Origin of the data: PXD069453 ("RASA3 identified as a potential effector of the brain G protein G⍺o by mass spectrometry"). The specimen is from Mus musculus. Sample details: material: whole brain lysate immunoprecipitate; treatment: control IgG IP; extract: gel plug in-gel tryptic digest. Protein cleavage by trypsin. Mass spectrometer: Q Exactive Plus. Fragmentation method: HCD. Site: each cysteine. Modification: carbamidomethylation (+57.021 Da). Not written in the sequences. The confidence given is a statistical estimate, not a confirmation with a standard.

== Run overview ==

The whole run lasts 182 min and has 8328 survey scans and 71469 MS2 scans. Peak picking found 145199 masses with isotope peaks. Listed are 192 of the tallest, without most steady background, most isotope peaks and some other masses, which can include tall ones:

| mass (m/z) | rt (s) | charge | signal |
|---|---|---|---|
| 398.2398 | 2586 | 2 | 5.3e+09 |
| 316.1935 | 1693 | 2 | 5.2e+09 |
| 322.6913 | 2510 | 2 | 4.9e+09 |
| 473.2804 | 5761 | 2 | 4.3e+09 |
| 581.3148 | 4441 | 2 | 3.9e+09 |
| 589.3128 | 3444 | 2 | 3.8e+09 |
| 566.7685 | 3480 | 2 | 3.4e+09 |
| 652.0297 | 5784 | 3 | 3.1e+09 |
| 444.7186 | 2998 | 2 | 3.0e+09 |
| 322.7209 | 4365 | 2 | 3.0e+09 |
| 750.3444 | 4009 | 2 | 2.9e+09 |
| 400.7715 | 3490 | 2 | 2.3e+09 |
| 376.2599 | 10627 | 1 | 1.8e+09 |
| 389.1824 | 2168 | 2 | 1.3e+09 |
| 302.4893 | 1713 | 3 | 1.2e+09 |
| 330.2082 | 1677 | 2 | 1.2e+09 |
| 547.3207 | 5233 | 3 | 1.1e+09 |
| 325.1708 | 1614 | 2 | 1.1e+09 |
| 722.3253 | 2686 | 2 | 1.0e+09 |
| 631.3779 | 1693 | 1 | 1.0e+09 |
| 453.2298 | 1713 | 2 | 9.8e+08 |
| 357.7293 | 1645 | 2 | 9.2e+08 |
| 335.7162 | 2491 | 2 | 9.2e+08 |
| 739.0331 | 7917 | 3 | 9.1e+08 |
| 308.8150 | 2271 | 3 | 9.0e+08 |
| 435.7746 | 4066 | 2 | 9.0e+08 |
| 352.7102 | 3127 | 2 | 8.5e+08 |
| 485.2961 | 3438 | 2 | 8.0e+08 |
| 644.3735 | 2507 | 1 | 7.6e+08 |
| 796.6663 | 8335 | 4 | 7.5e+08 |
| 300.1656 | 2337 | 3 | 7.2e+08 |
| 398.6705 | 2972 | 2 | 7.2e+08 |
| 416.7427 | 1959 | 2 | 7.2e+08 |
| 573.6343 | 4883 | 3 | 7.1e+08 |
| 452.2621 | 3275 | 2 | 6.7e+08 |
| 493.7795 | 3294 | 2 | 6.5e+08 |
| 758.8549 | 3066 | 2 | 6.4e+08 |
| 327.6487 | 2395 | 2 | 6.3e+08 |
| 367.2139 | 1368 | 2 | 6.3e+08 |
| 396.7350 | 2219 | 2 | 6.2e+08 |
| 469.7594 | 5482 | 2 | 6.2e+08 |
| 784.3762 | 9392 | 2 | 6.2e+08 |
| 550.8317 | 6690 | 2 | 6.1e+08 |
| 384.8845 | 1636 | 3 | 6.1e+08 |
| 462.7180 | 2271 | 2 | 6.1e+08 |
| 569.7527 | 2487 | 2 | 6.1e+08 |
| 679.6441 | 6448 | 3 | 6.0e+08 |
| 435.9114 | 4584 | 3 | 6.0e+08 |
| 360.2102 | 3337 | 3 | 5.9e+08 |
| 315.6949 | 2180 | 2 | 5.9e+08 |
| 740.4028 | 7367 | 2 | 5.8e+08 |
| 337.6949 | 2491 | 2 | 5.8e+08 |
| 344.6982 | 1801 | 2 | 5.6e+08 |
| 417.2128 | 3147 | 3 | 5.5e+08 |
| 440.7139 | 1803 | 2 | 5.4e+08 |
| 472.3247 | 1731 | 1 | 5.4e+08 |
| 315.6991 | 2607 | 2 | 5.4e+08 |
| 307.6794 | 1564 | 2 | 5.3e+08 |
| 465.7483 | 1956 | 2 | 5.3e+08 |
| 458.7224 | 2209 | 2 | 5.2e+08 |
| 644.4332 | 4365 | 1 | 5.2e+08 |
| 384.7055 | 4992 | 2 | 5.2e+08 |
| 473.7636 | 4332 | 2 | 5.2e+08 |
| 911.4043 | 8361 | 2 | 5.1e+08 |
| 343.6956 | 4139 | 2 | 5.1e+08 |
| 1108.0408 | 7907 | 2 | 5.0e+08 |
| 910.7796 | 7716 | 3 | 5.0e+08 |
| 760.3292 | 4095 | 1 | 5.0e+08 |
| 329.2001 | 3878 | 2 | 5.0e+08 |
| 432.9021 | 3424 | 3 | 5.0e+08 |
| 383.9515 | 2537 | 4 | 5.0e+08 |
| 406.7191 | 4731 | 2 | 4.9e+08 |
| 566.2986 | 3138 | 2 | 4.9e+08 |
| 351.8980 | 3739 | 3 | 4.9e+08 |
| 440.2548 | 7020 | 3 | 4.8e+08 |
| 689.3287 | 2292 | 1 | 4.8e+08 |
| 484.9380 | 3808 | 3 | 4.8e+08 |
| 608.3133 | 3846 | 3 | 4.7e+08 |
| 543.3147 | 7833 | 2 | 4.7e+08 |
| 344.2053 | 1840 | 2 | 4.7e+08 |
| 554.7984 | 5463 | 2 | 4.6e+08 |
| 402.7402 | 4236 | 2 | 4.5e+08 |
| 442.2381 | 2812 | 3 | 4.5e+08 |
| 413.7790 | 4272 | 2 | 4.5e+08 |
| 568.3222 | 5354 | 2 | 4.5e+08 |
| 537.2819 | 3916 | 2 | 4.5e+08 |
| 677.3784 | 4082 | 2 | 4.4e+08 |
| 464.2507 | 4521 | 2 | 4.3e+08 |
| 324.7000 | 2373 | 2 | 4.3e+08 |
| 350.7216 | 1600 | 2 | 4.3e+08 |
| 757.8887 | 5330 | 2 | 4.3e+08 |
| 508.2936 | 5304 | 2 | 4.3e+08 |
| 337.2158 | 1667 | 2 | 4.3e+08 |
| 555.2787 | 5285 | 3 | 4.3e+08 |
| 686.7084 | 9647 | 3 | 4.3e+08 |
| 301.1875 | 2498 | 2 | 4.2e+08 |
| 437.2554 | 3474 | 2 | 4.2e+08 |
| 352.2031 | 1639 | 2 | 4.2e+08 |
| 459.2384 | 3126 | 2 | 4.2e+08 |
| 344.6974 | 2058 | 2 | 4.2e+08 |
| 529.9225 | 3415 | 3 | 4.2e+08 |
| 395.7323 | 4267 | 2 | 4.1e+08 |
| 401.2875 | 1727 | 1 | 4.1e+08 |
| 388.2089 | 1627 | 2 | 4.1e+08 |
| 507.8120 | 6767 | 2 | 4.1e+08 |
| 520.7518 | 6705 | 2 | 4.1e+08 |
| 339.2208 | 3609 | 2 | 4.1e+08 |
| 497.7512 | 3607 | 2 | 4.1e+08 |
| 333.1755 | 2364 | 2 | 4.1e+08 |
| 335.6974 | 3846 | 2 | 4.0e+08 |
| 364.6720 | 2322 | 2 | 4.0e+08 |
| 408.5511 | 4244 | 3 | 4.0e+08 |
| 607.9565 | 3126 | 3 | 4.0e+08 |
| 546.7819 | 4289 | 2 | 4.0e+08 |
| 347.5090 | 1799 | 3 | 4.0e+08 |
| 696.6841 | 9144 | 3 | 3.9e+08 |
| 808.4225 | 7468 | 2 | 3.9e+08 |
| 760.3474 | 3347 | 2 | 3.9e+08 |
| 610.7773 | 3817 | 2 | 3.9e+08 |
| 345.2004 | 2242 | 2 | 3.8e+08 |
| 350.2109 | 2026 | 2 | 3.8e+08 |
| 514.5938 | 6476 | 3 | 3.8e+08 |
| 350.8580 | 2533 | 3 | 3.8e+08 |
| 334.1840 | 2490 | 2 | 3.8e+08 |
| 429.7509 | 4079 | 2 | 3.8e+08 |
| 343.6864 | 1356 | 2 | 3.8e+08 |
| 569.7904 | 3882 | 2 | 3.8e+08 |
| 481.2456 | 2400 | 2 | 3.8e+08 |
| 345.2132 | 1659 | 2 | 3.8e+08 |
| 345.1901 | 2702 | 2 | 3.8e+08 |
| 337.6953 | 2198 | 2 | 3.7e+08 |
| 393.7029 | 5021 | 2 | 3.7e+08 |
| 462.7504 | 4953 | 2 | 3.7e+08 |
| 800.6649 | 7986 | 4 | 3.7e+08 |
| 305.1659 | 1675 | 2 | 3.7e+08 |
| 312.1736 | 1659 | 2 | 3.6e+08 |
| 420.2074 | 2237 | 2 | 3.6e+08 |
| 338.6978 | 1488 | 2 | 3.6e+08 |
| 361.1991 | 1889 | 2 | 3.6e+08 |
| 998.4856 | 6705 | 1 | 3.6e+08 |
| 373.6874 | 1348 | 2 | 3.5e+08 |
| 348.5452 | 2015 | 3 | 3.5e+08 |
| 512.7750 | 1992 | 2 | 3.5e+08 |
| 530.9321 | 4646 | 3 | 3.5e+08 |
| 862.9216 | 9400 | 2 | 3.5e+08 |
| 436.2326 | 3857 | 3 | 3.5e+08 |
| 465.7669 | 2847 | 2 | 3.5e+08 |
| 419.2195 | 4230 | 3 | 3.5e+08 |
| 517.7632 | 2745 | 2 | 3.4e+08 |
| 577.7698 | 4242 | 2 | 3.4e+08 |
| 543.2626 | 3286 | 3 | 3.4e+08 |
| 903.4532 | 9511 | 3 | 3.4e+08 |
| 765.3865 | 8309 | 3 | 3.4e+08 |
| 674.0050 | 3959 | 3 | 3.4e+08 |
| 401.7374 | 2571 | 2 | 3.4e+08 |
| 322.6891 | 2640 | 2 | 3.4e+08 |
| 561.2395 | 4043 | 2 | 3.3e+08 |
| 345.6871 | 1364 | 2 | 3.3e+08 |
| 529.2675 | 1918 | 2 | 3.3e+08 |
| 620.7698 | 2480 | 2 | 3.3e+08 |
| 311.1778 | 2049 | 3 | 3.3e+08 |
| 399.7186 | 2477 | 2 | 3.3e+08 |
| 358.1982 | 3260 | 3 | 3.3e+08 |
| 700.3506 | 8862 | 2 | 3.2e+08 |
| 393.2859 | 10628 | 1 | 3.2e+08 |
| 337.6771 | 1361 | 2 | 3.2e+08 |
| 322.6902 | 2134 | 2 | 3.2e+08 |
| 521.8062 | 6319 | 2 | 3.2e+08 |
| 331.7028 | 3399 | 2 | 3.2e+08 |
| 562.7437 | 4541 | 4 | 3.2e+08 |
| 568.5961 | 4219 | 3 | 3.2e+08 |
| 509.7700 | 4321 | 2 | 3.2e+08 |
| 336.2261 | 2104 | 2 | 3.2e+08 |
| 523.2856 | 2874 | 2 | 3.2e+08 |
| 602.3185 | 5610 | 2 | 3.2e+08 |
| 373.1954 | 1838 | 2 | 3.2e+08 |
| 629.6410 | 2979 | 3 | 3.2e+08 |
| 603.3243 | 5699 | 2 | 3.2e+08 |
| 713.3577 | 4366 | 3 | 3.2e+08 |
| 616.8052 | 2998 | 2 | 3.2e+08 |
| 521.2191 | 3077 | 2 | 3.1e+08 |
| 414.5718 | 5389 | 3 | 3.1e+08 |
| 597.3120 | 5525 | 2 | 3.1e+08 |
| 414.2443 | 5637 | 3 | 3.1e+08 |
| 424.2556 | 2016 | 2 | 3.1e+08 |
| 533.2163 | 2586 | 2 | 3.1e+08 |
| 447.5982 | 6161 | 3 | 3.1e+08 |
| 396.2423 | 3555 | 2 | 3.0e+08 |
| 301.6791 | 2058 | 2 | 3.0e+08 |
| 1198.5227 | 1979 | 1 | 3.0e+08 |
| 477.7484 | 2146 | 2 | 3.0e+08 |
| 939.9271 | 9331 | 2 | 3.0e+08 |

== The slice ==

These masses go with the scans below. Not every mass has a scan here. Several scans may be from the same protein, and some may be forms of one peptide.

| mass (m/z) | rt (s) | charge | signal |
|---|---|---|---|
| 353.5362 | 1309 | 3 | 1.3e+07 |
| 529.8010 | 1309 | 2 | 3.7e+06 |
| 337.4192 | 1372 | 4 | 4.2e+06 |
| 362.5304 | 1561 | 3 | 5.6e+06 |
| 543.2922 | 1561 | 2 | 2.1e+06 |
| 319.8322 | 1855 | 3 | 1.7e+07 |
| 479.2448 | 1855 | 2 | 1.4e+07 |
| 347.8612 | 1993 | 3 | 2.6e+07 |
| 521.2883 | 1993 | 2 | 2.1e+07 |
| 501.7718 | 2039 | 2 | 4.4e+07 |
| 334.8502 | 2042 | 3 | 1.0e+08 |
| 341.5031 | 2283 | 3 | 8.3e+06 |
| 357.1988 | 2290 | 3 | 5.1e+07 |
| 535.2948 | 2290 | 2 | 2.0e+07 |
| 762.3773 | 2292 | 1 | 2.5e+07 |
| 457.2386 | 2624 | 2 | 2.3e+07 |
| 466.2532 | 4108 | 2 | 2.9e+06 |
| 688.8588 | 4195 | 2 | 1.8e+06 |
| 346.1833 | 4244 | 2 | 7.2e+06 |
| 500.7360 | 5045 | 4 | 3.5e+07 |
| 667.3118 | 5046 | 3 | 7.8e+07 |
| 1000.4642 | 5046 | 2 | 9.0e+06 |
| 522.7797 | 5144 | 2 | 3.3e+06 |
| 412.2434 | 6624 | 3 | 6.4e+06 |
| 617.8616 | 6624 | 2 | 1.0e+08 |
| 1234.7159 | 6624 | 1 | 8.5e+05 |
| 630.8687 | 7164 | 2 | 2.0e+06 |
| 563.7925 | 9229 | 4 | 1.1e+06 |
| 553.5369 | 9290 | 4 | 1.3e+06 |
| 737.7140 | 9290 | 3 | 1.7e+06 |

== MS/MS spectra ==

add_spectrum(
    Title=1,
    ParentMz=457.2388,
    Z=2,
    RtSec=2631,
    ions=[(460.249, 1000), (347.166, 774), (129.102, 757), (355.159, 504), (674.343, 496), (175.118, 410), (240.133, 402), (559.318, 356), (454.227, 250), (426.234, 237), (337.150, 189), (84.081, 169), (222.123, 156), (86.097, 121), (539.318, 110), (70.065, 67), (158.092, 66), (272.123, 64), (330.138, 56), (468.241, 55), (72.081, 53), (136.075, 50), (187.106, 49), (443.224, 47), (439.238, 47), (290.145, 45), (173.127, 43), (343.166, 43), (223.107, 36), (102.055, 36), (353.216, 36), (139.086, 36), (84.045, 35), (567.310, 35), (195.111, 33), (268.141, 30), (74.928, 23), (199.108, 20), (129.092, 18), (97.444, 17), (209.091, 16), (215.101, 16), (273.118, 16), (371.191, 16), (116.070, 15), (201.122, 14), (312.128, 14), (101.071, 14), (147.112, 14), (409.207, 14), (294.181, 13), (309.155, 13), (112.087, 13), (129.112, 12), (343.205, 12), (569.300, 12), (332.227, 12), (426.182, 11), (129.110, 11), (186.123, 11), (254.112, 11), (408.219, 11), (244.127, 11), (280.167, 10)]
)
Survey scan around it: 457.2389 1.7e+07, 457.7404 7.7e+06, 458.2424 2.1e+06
Peaks accounted for: y4 (460.25) | y3 (347.17) | b3 (355.16) | y6 (674.34) | y1 (175.12) | b2 (240.13) | y5 (559.32) | b4 (454.23) | a4 (426.23) | b3-H2O (337.15) | K-NH3 immonium (84.08) | b2-H2O (222.12) | L/I immonium (86.10) | a5 (539.32) | y1-NH3 (158.09) | y3-NH3 (330.14) | V immonium (72.08) | int. DV-CO (187.11) | y4-NH3 (443.22) | y2 (290.15) | b2-NH3 (223.11) | a1 (84.05) | b5 (567.31) | int. DV (215.10) | y2-NH3 (273.12) | Q immonium (101.07) | R-NH3 immonium (112.09) | R immonium (129.11) | int. KD (244.13)
What it could be:
1. (-17.03)-QKDVLGDR (99%)

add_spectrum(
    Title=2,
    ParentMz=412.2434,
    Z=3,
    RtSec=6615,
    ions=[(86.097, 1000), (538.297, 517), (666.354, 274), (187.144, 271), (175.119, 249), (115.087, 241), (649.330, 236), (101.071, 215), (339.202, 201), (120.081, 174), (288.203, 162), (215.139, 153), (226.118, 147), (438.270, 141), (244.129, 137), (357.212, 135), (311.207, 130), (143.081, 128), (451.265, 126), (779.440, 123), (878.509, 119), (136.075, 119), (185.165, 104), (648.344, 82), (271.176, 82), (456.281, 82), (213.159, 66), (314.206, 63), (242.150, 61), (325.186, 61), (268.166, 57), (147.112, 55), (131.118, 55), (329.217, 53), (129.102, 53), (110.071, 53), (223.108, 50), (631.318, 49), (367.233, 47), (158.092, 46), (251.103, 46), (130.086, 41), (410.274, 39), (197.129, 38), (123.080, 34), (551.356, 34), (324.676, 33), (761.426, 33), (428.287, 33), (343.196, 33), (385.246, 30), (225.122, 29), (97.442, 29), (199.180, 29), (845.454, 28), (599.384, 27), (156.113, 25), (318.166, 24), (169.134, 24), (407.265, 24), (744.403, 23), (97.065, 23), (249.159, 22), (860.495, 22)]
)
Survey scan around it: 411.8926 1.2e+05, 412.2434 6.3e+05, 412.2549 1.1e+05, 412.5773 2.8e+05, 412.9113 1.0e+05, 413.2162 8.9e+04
Peaks accounted for: L/I immonium (86.10) | y4 (538.30) | y5 (666.35) | int. TI-CO (187.14) | y1 (175.12) | a2 (115.09) | y5-NH3 (649.33) | Q immonium (101.07) | b4-H2O (339.20) | y2 (288.20) | int. TI (215.14) | b3-H2O (226.12) | b5-H2O (438.27) | b3 (244.13) | b4 (357.21) | b2 (143.08) | y3 (451.27) | y6 (779.44) | y7 (878.51) | Y immonium (136.08) | int. IV-CO (185.17) | y5-H2O (648.34) | y2-NH3 (271.18) | b5 (456.28) | int. IV (213.16) | int. TIV (314.21) | int. IQ (242.15) | a4 (329.22) | int. SY-CO (223.11) | y1-NH3 (158.09) | int. SY (251.10) | int. TI-H2O (197.13) | b6-H2O (551.36) | y5-H2O 2+ (324.68) | y6-H2O (761.43) | a5 (428.29) | int. ATIV (385.25) | y7-H2O (860.50)
What it could be:
1. AATIVIQSYLR (99%)

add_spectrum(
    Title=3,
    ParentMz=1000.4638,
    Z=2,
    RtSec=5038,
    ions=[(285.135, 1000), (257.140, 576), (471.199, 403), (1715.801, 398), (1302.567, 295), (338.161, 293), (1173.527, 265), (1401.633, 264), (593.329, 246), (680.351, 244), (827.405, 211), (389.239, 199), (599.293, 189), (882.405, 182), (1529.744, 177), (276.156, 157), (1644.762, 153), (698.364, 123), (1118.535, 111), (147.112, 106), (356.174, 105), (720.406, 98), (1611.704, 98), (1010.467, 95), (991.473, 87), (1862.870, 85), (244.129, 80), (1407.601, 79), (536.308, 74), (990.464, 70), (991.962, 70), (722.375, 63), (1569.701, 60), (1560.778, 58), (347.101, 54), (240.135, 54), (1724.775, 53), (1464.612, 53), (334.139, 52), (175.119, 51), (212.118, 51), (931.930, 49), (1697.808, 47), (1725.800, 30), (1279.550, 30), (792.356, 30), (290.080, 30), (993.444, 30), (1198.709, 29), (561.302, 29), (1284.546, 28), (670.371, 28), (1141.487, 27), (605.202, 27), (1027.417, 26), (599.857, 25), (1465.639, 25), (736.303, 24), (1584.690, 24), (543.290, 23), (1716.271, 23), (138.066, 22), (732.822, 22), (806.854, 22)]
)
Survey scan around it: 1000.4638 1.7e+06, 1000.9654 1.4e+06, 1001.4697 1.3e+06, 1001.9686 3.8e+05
Peaks accounted for: b2 (285.14) | a2 (257.14) | b4 (471.20) | y14 (1715.80) | y10 (1302.57) | b3-H2O (338.16) | y9 (1173.53) | y11 (1401.63) | y5 (593.33) | b6-H2O (680.35) | b7 (827.41) | y3 (389.24) | b5 (599.29) | y7 (882.41) | y12 (1529.74) | y2 (276.16) | y13 (1644.76) | b6 (698.36) | b9 (1118.54) | y1 (147.11) | b3 (356.17) | b13 (1611.70) | y8 (1010.47) | parent-H2O 2+ (991.47) | y15 (1862.87) | int. DK (244.13) | b11 (1407.60) | y4 (536.31) | b8 (990.46) | parent-NH3 2+ (991.96) | y6 (722.38) | int. CEG (347.10) | b14 (1724.78) | b12 (1464.61) | int. FAD (334.14) | y15 2+ (931.93) | int. CE (290.08) | y8-NH3 (993.44) | y10-H2O (1284.55) | a6 (670.37) | b12 2+ (732.82)
What it could be:
1. HFADKVEYQCEGFLEK (99%)

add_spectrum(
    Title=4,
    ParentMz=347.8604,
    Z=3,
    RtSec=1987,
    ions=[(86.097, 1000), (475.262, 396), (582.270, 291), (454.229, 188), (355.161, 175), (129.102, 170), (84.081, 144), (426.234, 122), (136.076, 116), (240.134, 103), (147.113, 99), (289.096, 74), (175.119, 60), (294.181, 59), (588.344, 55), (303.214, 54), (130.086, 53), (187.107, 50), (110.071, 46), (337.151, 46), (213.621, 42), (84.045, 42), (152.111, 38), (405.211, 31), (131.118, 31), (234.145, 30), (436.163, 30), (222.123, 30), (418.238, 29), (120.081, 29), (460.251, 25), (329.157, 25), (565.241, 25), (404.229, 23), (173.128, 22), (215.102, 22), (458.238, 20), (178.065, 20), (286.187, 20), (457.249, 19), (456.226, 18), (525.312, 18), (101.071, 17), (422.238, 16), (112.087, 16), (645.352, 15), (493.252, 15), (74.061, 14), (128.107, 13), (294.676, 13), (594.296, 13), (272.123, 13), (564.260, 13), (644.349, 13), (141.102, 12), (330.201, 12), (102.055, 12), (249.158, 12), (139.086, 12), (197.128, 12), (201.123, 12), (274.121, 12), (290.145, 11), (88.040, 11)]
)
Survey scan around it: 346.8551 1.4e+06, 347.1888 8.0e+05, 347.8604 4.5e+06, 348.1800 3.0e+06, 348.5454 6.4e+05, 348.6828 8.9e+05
Relative to scan 1, this peptide measures about 128.10 Da heavier. The peaks in common include scan 1's b2, b3 and b4. Moved by the same mass: scan 1's y1 to 303.21 (y2 here), y2 to 418.24 (y3 here), y3 to 475.26 (y4 here), y4 to 588.34 (y5 here).
Peaks accounted for: L/I immonium (86.10) | y4 (475.26) | b4 (454.23) | b3 (355.16) | y1-H2O (129.10) | K-NH3 immonium (84.08) | a4 (426.23) | b2 (240.13) | y1 (147.11) | y5 (588.34) | y2 (303.21) | y1-NH3 (130.09) | int. DV-CO (187.11) | b3-H2O (337.15) | a1 (84.05) | y2 2+ (152.11) | b2-H2O (222.12) | y3 (418.24) | int. GDR (329.16) | int. DV (215.10) | y4-NH3 (458.24) | y2-NH3 (286.19) | y4-H2O (457.25) | Q immonium (101.07) | R-NH3 immonium (112.09) | y1 2+ (74.06) | y5 2+ (294.68) | D immonium (88.04)
What it could be:
1. (-17.03)-QKDVLGDRK (99%)

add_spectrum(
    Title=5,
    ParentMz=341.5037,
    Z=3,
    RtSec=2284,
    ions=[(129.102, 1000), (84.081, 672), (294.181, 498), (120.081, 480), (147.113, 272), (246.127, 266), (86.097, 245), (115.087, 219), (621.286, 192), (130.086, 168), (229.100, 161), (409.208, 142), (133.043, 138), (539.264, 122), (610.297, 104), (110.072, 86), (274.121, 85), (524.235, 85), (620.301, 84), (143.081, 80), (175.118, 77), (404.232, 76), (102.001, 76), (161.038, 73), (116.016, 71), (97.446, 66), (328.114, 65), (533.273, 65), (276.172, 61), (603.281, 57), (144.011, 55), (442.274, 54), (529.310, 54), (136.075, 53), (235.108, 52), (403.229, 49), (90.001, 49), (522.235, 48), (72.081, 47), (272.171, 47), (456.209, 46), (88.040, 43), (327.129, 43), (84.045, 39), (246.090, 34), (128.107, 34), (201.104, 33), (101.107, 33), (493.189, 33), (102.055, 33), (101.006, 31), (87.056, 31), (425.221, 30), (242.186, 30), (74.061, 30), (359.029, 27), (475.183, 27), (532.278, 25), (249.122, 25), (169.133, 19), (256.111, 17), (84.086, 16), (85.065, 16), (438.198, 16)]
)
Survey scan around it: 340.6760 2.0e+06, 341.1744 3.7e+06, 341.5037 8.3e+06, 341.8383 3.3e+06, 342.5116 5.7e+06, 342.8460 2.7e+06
Peaks accounted for: y1-H2O (129.10) | K-NH3 immonium (84.08) | y2 (294.18) | F immonium (120.08) | y1 (147.11) | a2 (246.13) | L/I immonium (86.10) | y5 (621.29) | y1-NH3 (130.09) | y3 (409.21) | a1 (133.04) | b2 (274.12) | y4 (524.24) | int. PN(+0.98)D (328.11) | y2-H2O (276.17) | y5-H2O (603.28) | int. KPN(+0.98)D (456.21) | D immonium (88.04) | K immonium (101.11) | y1 2+ (74.06) | int. PN(+0.98)DF (475.18) | b2-H2O (256.11)
What it could be:
1. CIKPN(+0.98)DFK (99%)

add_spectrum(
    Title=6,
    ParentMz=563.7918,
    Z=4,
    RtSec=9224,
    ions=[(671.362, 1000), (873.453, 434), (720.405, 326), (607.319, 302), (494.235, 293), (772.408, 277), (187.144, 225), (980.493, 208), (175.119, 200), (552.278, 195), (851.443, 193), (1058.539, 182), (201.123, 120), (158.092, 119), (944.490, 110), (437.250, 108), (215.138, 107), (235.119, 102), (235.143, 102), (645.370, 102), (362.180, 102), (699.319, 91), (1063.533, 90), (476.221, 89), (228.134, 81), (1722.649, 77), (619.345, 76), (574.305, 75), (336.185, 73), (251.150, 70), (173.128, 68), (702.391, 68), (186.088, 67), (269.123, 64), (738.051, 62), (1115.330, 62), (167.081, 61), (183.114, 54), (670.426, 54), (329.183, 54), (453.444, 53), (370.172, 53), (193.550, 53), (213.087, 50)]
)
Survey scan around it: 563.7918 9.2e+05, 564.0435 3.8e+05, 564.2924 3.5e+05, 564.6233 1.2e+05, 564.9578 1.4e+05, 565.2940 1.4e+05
Peaks accounted for: y5 (671.36) | y7 (873.45) | b6 (720.41) | b5 (607.32) | b4 (494.24) | y6 (772.41) | int. TL-CO (187.14) | b8 (980.49) | y1 (175.12) | b7 (851.44) | y9 (1058.54) | int. SL (201.12) | y1-NH3 (158.09) | y8 (944.49) | y3 (437.25) | int. TL (215.14) | int. PH (235.12) | b9-H2O (1063.53) | b4-H2O (476.22) | int. LN (228.13) | y4 (574.31) | y5 2+ (336.19) | int. LH (251.15) | int. SL-CO (173.13) | b6-H2O (702.39) | int. NA (186.09) | int. SL-H2O (183.11) | a3 (329.18)
What it could be:
1. (+42.01)-NSLHLLMETLNATTPHYVR (80%)

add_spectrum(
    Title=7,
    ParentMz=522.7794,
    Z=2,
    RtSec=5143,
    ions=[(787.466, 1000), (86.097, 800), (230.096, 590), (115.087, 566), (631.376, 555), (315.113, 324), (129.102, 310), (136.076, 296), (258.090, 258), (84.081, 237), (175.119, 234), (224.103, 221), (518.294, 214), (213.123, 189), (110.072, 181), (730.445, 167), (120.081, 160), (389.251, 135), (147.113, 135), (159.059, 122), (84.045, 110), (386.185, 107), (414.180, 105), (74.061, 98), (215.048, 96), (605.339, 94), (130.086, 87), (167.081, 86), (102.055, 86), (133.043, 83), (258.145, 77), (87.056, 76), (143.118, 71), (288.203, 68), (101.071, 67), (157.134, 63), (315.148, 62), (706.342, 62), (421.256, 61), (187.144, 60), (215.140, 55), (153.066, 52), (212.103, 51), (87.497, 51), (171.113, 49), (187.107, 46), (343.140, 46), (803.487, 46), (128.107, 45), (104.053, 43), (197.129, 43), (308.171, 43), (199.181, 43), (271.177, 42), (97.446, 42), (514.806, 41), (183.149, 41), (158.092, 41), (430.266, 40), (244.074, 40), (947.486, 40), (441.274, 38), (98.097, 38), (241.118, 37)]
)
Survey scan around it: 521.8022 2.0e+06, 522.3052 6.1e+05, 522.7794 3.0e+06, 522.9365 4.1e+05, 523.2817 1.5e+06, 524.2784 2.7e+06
Peaks accounted for: y7 (787.47) | L/I immonium (86.10) | a2 (230.10) | y5 (631.38) | b3 (315.11) | b2 (258.09) | y1 (175.12) | y4 (518.29) | y6 (730.45) | y3 (389.25) | E-H2O immonium (84.05) | a4 (386.19) | b4 (414.18) | T immonium (74.06) | E immonium (102.06) | C(cam) immonium (133.04) | y2 (288.20) | int. TI-CO (187.14) | int. TI (215.14) | int. TI-H2O (197.13) | y2-NH3 (271.18) | y1-NH3 (158.09)
What it could be:
1. (+26.02)-ACGVLETIR (90%)

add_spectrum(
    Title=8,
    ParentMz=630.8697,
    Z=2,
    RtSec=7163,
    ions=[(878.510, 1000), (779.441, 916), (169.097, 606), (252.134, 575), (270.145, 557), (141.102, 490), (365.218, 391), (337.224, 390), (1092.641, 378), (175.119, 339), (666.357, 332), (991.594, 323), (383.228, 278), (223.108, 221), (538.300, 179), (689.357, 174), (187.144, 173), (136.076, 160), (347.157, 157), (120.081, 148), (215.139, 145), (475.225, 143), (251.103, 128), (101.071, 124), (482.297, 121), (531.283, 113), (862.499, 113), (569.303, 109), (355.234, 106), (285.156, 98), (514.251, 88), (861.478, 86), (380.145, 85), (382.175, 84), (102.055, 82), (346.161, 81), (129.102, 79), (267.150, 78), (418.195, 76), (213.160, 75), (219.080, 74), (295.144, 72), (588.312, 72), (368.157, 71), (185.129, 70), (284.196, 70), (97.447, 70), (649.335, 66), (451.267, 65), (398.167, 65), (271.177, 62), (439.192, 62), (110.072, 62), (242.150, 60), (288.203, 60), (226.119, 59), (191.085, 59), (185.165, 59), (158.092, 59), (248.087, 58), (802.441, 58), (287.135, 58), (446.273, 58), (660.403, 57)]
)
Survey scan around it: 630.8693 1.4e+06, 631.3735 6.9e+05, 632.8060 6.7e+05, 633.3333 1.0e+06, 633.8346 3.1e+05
Against scan 2, this peptide measures about 26.02 Da heavier. The peaks in common include scan 2's y1, y2, y3, y4, y5, y6 and y7. Shifted by that mass: scan 2's b2 to 169.10, b3 to 270.15, b4 to 383.23, b5 to 482.30.
Peaks accounted for: y7 (878.51) | y6 (779.44) | b2 (169.10) | b3-H2O (252.13) | b3 (270.15) | a2 (141.10) | b4-H2O (365.22) | y9 (1092.64) | y1 (175.12) | y5 (666.36) | y8 (991.59) | b4 (383.23) | int. SY-CO (223.11) | y4 (538.30) | int. TI-CO (187.14) | Y immonium (136.08) | int. TI (215.14) | int. SY (251.10) | Q immonium (101.07) | b5 (482.30) | a4 (355.23) | y7-NH3 (861.48) | int. IV (213.16) | y5-NH3 (649.34) | y3 (451.27) | y2-NH3 (271.18) | a3 (242.15) | y2 (288.20) | int. IV-CO (185.17) | y1-NH3 (158.09)
What it could be:
1. (+26.02)-AATIVIQSYLR (85%)

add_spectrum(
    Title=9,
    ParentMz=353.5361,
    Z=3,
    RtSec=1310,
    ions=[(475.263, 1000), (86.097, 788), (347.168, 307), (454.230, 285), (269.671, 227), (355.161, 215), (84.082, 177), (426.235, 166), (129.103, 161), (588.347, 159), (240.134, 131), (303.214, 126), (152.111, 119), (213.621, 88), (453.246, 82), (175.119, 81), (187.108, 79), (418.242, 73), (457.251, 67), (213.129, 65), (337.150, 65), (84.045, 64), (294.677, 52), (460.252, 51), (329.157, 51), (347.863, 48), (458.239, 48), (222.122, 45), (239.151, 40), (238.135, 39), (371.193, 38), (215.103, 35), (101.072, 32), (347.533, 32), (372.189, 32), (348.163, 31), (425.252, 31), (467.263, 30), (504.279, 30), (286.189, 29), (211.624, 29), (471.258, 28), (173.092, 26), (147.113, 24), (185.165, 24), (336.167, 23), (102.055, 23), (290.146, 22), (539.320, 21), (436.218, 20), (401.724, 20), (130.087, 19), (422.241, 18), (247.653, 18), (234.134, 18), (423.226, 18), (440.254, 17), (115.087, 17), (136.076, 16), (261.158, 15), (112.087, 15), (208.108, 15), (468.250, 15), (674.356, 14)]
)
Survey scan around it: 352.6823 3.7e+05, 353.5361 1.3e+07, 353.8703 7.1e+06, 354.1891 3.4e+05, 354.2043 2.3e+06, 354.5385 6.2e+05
Against scan 4, the neutral mass is about 17.03 Da heavier. The peaks in common include that scan's y1, y2, y2 2+, y3, y4, y5 and y5 2+. Shifted by that mass: that scan's b3 to 372.19, b4 to 471.26.
Peaks accounted for: y4 (475.26) | L/I immonium (86.10) | b4-NH3 (454.23) | b3-NH3 (355.16) | K-NH3 immonium (84.08) | y1-H2O (129.10) | y5 (588.35) | b2-NH3 (240.13) | y2 (303.21) | y2 2+ (152.11) | b4-H2O (453.25) | int. DV-CO (187.11) | y3 (418.24) | y4-H2O (457.25) | Q-NH3 immonium (84.05) | y5 2+ (294.68) | int. GDR (329.16) | parent-NH3 3+ (347.86) | y4-NH3 (458.24) | b2-H2O (239.15) | y4 2+ (238.14) | int. DV (215.10) | a1 (101.07) | parent-H2O 3+ (347.53) | b3 (372.19) | y2-NH3 (286.19) | b4 (471.26) | y1 (147.11) | y7 2+ (401.72) | y1-NH3 (130.09) | R-NH3 immonium (112.09)
What it could be:
1. QKDVLGDRK (99%)

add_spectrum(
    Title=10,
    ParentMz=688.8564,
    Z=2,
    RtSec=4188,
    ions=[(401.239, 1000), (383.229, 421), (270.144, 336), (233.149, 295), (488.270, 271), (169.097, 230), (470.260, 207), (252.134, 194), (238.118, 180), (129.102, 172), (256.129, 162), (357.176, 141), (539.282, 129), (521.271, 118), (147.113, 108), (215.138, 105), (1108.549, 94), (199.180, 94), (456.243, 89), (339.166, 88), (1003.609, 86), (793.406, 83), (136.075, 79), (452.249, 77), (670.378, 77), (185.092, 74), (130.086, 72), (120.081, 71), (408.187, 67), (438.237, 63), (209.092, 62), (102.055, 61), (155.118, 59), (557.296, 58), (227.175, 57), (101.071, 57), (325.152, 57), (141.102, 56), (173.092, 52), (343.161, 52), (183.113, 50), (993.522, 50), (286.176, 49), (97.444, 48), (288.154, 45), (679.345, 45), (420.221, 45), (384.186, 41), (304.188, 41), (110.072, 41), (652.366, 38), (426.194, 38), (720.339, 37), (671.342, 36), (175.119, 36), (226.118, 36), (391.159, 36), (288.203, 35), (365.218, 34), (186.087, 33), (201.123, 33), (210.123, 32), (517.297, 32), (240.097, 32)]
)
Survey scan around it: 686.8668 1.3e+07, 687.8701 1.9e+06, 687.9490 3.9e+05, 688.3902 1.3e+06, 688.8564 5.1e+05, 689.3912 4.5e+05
Peaks accounted for: b2-NH3 (252.13) | y1-H2O (129.10) | y1 (147.11) | y9 (1108.55) | y6 (793.41) | y1-NH3 (130.09) | F immonium (120.08) | E immonium (102.06) | Q immonium (101.07) | y8 (993.52) | b3 (384.19) | y4 (517.30)
What it could be:
1. (+26.02)-NKDTVFEEQIK (65%)

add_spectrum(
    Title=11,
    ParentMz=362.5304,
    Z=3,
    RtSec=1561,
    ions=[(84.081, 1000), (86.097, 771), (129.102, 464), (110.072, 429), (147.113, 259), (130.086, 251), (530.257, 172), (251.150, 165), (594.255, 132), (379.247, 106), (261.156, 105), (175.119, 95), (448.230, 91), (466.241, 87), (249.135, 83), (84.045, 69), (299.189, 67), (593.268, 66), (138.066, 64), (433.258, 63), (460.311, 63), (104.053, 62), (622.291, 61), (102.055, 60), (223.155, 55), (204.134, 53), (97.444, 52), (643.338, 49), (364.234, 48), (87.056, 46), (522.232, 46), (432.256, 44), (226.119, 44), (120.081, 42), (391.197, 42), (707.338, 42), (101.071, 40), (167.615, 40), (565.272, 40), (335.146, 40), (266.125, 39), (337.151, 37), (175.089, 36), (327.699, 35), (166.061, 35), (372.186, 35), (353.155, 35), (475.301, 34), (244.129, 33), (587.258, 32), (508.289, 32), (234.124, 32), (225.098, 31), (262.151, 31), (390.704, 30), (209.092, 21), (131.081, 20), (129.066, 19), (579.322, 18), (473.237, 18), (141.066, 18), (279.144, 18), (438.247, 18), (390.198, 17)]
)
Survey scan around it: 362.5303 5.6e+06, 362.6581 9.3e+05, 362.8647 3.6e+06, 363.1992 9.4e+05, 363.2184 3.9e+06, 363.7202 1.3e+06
Peaks accounted for: K-NH3 immonium (84.08) | L/I immonium (86.10) | y1-H2O (129.10) | H immonium (110.07) | y1 (147.11) | y1-NH3 (130.09) | y5-CH4SO (530.26) | y5 (594.26) | b3 (379.25) | y2 (261.16) | E-H2O immonium (84.05) | M immonium (104.05) | E immonium (102.06) | y6-CH4SO (643.34) | int. LHI (364.23) | N immonium (87.06) | y6 (707.34) | y3-H2O (372.19) | b4-NH3 (475.30) | y2-NH3 (244.13) | y2 2+ (131.08) | y4-CH4SO (473.24) | y3 (390.20)
What it could be:
1. KLHIGM(+15.99)ENK (99%)

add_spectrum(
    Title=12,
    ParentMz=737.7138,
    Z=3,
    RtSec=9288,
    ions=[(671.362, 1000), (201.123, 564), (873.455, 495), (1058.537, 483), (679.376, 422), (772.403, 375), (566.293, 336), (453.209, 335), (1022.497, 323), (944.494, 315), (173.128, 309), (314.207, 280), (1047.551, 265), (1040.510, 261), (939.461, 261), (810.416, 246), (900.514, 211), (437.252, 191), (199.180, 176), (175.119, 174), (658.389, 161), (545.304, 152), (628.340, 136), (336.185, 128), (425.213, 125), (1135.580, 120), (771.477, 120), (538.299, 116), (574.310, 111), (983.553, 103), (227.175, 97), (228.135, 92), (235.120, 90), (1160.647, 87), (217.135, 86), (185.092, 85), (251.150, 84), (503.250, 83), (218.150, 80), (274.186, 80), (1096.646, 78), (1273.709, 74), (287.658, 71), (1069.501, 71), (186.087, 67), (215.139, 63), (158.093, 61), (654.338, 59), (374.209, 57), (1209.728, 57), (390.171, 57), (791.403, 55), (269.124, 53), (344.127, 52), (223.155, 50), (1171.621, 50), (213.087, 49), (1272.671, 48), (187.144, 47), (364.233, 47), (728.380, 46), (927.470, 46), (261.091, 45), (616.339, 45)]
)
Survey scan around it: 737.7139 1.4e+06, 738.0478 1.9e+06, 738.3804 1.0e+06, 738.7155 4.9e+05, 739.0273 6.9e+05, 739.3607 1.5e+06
Peaks accounted for: y5 (671.36) | int. SL (201.12) | y7 (873.46) | y9 (1058.54) | b6 (679.38) | y6 (772.40) | b5 (566.29) | b4 (453.21) | b9-H2O (1022.50) | y8 (944.49) | int. SL-CO (173.13) | b9 (1040.51) | b8 (939.46) | b7 (810.42) | y3 (437.25) | int. LL-CO (199.18) | y1 (175.12) | y5 2+ (336.19) | a4 (425.21) | b10-H2O (1135.58) | a5 (538.30) | y4 (574.31) | int. LL (227.18) | int. LN (228.14) | int. PH (235.12) | int. LH (251.15) | y2 (274.19) | y4 2+ (287.66) | int. NA (186.09) | int. TL (215.14) | y1-NH3 (158.09) | y5-NH3 (654.34) | int. LH-CO (223.16) | y10 (1171.62) | y11 (1272.67) | int. TL-CO (187.14) | int. LHL (364.23) | y8-NH3 (927.47) | int. ME (261.09)
What it could be:
1. N(+0.98)SLHLLMETLNATTPHYVR (98%)

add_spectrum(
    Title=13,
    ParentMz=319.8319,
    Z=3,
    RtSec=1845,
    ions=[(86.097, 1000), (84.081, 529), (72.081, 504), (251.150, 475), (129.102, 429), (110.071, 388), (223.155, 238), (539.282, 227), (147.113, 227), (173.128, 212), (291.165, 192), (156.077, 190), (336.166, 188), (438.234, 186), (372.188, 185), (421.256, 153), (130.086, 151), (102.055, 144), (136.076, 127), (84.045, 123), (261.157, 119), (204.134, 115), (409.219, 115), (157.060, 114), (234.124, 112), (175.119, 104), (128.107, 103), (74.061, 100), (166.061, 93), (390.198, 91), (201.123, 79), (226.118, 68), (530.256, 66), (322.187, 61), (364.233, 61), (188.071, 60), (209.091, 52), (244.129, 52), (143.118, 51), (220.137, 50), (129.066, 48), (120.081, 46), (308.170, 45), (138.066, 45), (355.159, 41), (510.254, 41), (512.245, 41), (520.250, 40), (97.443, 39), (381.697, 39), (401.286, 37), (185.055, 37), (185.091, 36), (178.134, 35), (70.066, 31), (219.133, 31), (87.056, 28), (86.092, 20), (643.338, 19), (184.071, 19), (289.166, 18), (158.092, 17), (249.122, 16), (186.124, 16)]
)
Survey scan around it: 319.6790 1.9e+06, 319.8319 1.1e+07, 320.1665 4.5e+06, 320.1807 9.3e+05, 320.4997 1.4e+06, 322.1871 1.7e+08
Compared with scan 11, the neutral mass is about 128.10 Da lighter. Recurring here: that scan's y1, y2 and y3. Moved by the same mass: scan 11's b3 to 251.15 (b2 here).
Peaks accounted for: L/I immonium (86.10) | K-NH3 immonium (84.08) | b2 (251.15) | y1-H2O (129.10) | H immonium (110.07) | a2 (223.16) | y1 (147.11) | y3-H2O (372.19) | b4 (421.26) | y1-NH3 (130.09) | E immonium (102.06) | E-H2O immonium (84.05) | y2 (261.16) | y1 2+ (74.06) | y3 (390.20) | y5-CH4SO (530.26) | b3 (364.23) | y2-NH3 (244.13) | int. HIG (308.17) | N immonium (87.06) | y6-CH4SO (643.34)
What it could be:
1. LHIGM(+15.99)ENK (99%)

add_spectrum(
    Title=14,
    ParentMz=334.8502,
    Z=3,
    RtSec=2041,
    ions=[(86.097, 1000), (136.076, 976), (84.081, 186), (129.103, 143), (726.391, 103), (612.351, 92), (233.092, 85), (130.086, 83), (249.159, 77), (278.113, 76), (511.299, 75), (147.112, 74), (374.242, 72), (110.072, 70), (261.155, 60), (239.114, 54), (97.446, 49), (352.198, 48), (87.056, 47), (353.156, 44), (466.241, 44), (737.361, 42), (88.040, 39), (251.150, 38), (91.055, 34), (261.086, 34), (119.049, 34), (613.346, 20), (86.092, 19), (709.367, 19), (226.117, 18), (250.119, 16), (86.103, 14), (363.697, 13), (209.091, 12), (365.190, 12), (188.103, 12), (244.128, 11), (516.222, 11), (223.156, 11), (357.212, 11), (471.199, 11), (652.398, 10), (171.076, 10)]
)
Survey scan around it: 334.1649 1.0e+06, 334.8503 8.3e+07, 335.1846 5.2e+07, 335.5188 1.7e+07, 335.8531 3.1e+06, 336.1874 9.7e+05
Peaks accounted for: L/I immonium (86.10) | Y immonium (136.08) | K-NH3 immonium (84.08) | y1-H2O (129.10) | y6 (726.39) | y5 (612.35) | y1-NH3 (130.09) | a2 (249.16) | int. YN (278.11) | y4 (511.30) | y1 (147.11) | y3 (374.24) | H immonium (110.07) | y2 (261.16) | int. TH (239.11) | int. THL (352.20) | N immonium (87.06) | int. NTH (353.16) | int. NTHL (466.24) | int. HL (251.15) | y6-NH3 (709.37) | int. YN-CO (250.12) | y6 2+ (363.70) | int. HLN (365.19) | y2-NH3 (244.13) | int. YNTH (516.22) | int. HL-CO (223.16) | y3-NH3 (357.21)
What it could be:
1. LYNTHLNK (99%)

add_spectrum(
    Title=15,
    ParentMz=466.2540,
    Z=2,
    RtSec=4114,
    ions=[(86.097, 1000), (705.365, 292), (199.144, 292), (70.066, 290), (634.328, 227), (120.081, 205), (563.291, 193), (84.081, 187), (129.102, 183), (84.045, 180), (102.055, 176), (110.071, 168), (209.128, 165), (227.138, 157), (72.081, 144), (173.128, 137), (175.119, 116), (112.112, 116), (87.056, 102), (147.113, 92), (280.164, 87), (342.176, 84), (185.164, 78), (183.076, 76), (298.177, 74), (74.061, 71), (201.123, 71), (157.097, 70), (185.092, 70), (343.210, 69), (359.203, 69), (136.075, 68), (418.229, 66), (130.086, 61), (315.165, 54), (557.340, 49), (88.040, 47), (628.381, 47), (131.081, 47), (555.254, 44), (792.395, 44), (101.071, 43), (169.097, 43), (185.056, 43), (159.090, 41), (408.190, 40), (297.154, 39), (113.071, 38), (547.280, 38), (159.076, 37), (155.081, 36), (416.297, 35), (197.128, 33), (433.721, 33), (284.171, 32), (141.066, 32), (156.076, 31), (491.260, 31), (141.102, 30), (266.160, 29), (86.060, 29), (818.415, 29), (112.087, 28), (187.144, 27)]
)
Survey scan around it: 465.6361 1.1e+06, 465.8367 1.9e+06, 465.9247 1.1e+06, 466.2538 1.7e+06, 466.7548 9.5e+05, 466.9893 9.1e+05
Peaks accounted for: L/I immonium (86.10) | y7 (705.37) | a2 (199.14) | P immonium (70.07) | y6 (634.33) | F immonium (120.08) | y5 (563.29) | b2-H2O (209.13) | b2 (227.14) | y1 (175.12) | a1 (112.11) | b3-H2O (280.16) | y3-NH3 (342.18) | b3 (298.18) | int. PS-CO (157.10) | int. PS (185.09) | y3 (359.20) | int. SA-CO (131.08) | y8 (792.40) | int. SA (159.08) | int. SA-H2O (141.07) | R-NH3 immonium (112.09)
What it could be:
1. (+26.02)-ISAAGFPSR (85%)

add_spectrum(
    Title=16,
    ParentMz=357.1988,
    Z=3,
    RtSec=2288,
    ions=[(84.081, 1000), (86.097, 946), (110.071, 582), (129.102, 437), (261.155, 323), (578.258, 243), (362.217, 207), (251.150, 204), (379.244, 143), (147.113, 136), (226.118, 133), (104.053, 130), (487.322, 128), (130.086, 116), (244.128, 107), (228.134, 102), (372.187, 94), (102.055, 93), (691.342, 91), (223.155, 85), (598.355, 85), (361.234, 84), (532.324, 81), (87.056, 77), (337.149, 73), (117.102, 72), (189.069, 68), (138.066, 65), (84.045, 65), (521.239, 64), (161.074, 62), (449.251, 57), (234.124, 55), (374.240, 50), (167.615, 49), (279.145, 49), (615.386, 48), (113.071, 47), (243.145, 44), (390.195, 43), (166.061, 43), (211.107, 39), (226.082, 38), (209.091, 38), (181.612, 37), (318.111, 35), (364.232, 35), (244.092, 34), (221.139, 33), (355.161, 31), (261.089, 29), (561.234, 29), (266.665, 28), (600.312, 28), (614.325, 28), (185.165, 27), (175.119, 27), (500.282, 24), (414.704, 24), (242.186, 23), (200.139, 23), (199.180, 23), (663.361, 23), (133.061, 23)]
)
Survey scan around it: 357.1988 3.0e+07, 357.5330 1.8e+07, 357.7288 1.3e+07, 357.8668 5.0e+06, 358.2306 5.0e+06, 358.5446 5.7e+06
Against scan 11, the neutral mass is about 15.99 Da lighter. The peaks in common include scan 11's b3, y1, y2 and y3. Moved by the same mass: scan 11's y5 to 578.26, y6 to 691.34.
Peaks accounted for: K-NH3 immonium (84.08) | L/I immonium (86.10) | H immonium (110.07) | y1-H2O (129.10) | y2 (261.16) | y5 (578.26) | b3-NH3 (362.22) | int. LH (251.15) | b3 (379.24) | y1 (147.11) | M immonium (104.05) | y1-NH3 (130.09) | y2-NH3 (244.13) | y3-H2O (372.19) | E immonium (102.06) | y6 (691.34) | int. LH-CO (223.16) | b3-H2O (361.23) | b5-NH3 (532.32) | N immonium (87.06) | int. GM (189.07) | E-H2O immonium (84.05) | y4 (521.24) | int. GM-CO (161.07) | y2-H2O (243.15) | y3 (390.20) | int. EN-H2O (226.08) | b3-NH3 2+ (181.61) | int. GME (318.11) | int. LHI (364.23) | int. EN (244.09) | int. ME (261.09) | y5-NH3 (561.23) | b5-NH3 2+ (266.67) | y7 2+ (414.70) | b2 (242.19) | b6-NH3 (663.36)
What it could be:
1. KLHIGMENK (99%)

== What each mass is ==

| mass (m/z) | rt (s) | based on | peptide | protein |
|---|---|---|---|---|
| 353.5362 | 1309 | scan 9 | QKDVLGDRK | Myo5a |
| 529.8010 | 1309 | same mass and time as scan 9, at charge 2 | QKDVLGDRK | Myo5a |
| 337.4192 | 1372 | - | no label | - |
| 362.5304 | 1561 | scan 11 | KLHIGM(+15.99)ENK | Myo5a |
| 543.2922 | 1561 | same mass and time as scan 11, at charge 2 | KLHIGM(+15.99)ENK | Myo5a |
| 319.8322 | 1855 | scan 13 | LHIGM(+15.99)ENK | Myo5a |
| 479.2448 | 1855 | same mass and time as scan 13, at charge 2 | LHIGM(+15.99)ENK | Myo5a |
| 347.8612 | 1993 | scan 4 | (-17.03)-QKDVLGDRK | Myo5a |
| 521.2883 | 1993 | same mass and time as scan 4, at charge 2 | (-17.03)-QKDVLGDRK | Myo5a |
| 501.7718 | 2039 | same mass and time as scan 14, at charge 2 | LYNTHLNK | Myo5a |
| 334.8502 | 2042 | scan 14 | LYNTHLNK | Myo5a |
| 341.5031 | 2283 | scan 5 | CIKPN(+0.98)DFK | Myo5a |
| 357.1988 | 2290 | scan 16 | KLHIGMENK | Myo5a |
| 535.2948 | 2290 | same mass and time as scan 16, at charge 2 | KLHIGMENK | Myo5a |
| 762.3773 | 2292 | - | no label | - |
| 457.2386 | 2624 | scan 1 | (-17.03)-QKDVLGDR | Myo5a |
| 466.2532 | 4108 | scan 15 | (+26.02)-ISAAGFPSR | Myo5a |
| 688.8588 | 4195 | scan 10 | (+26.02)-NKDTVFEEQIK (uncertain) | Myo5a, if the peptide is right |
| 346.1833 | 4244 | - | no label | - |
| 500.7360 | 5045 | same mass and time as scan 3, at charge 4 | HFADKVEYQCEGFLEK | Myo5a |
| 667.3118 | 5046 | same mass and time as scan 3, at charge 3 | HFADKVEYQCEGFLEK | Myo5a |
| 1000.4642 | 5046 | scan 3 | HFADKVEYQCEGFLEK | Myo5a |
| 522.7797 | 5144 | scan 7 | (+26.02)-ACGVLETIR | Myo5a (or a close relative) |
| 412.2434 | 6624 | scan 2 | AATIVIQSYLR | Myo5a |
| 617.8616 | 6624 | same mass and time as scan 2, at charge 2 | AATIVIQSYLR | Myo5a |
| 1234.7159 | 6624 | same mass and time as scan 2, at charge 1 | AATIVIQSYLR | Myo5a |
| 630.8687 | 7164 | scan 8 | (+26.02)-AATIVIQSYLR | Myo5a |
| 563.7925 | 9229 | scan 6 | (+42.01)-NSLHLLMETLNATTPHYVR (uncertain) | Myo5a, if the peptide is right |
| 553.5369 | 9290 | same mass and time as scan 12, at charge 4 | N(+0.98)SLHLLMETLNATTPHYVR | Myo5a |
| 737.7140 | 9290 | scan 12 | N(+0.98)SLHLLMETLNATTPHYVR | Myo5a |

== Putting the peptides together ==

- Scans 1, 2, 3, 4, 5, 7, 8, 9, 11, 12, 13, 14, 15 and 16: 11 peptides of Unconventional myosin-Va (Myo5a, Q99104). These scans cover residues 527-534, 552-567, 641-667, 683-700, 716-724, 839-849 and 920-928 of its 1853 residues. 1 of the peptides could also come from a close relative. Scans 6 and 10 may belong here too.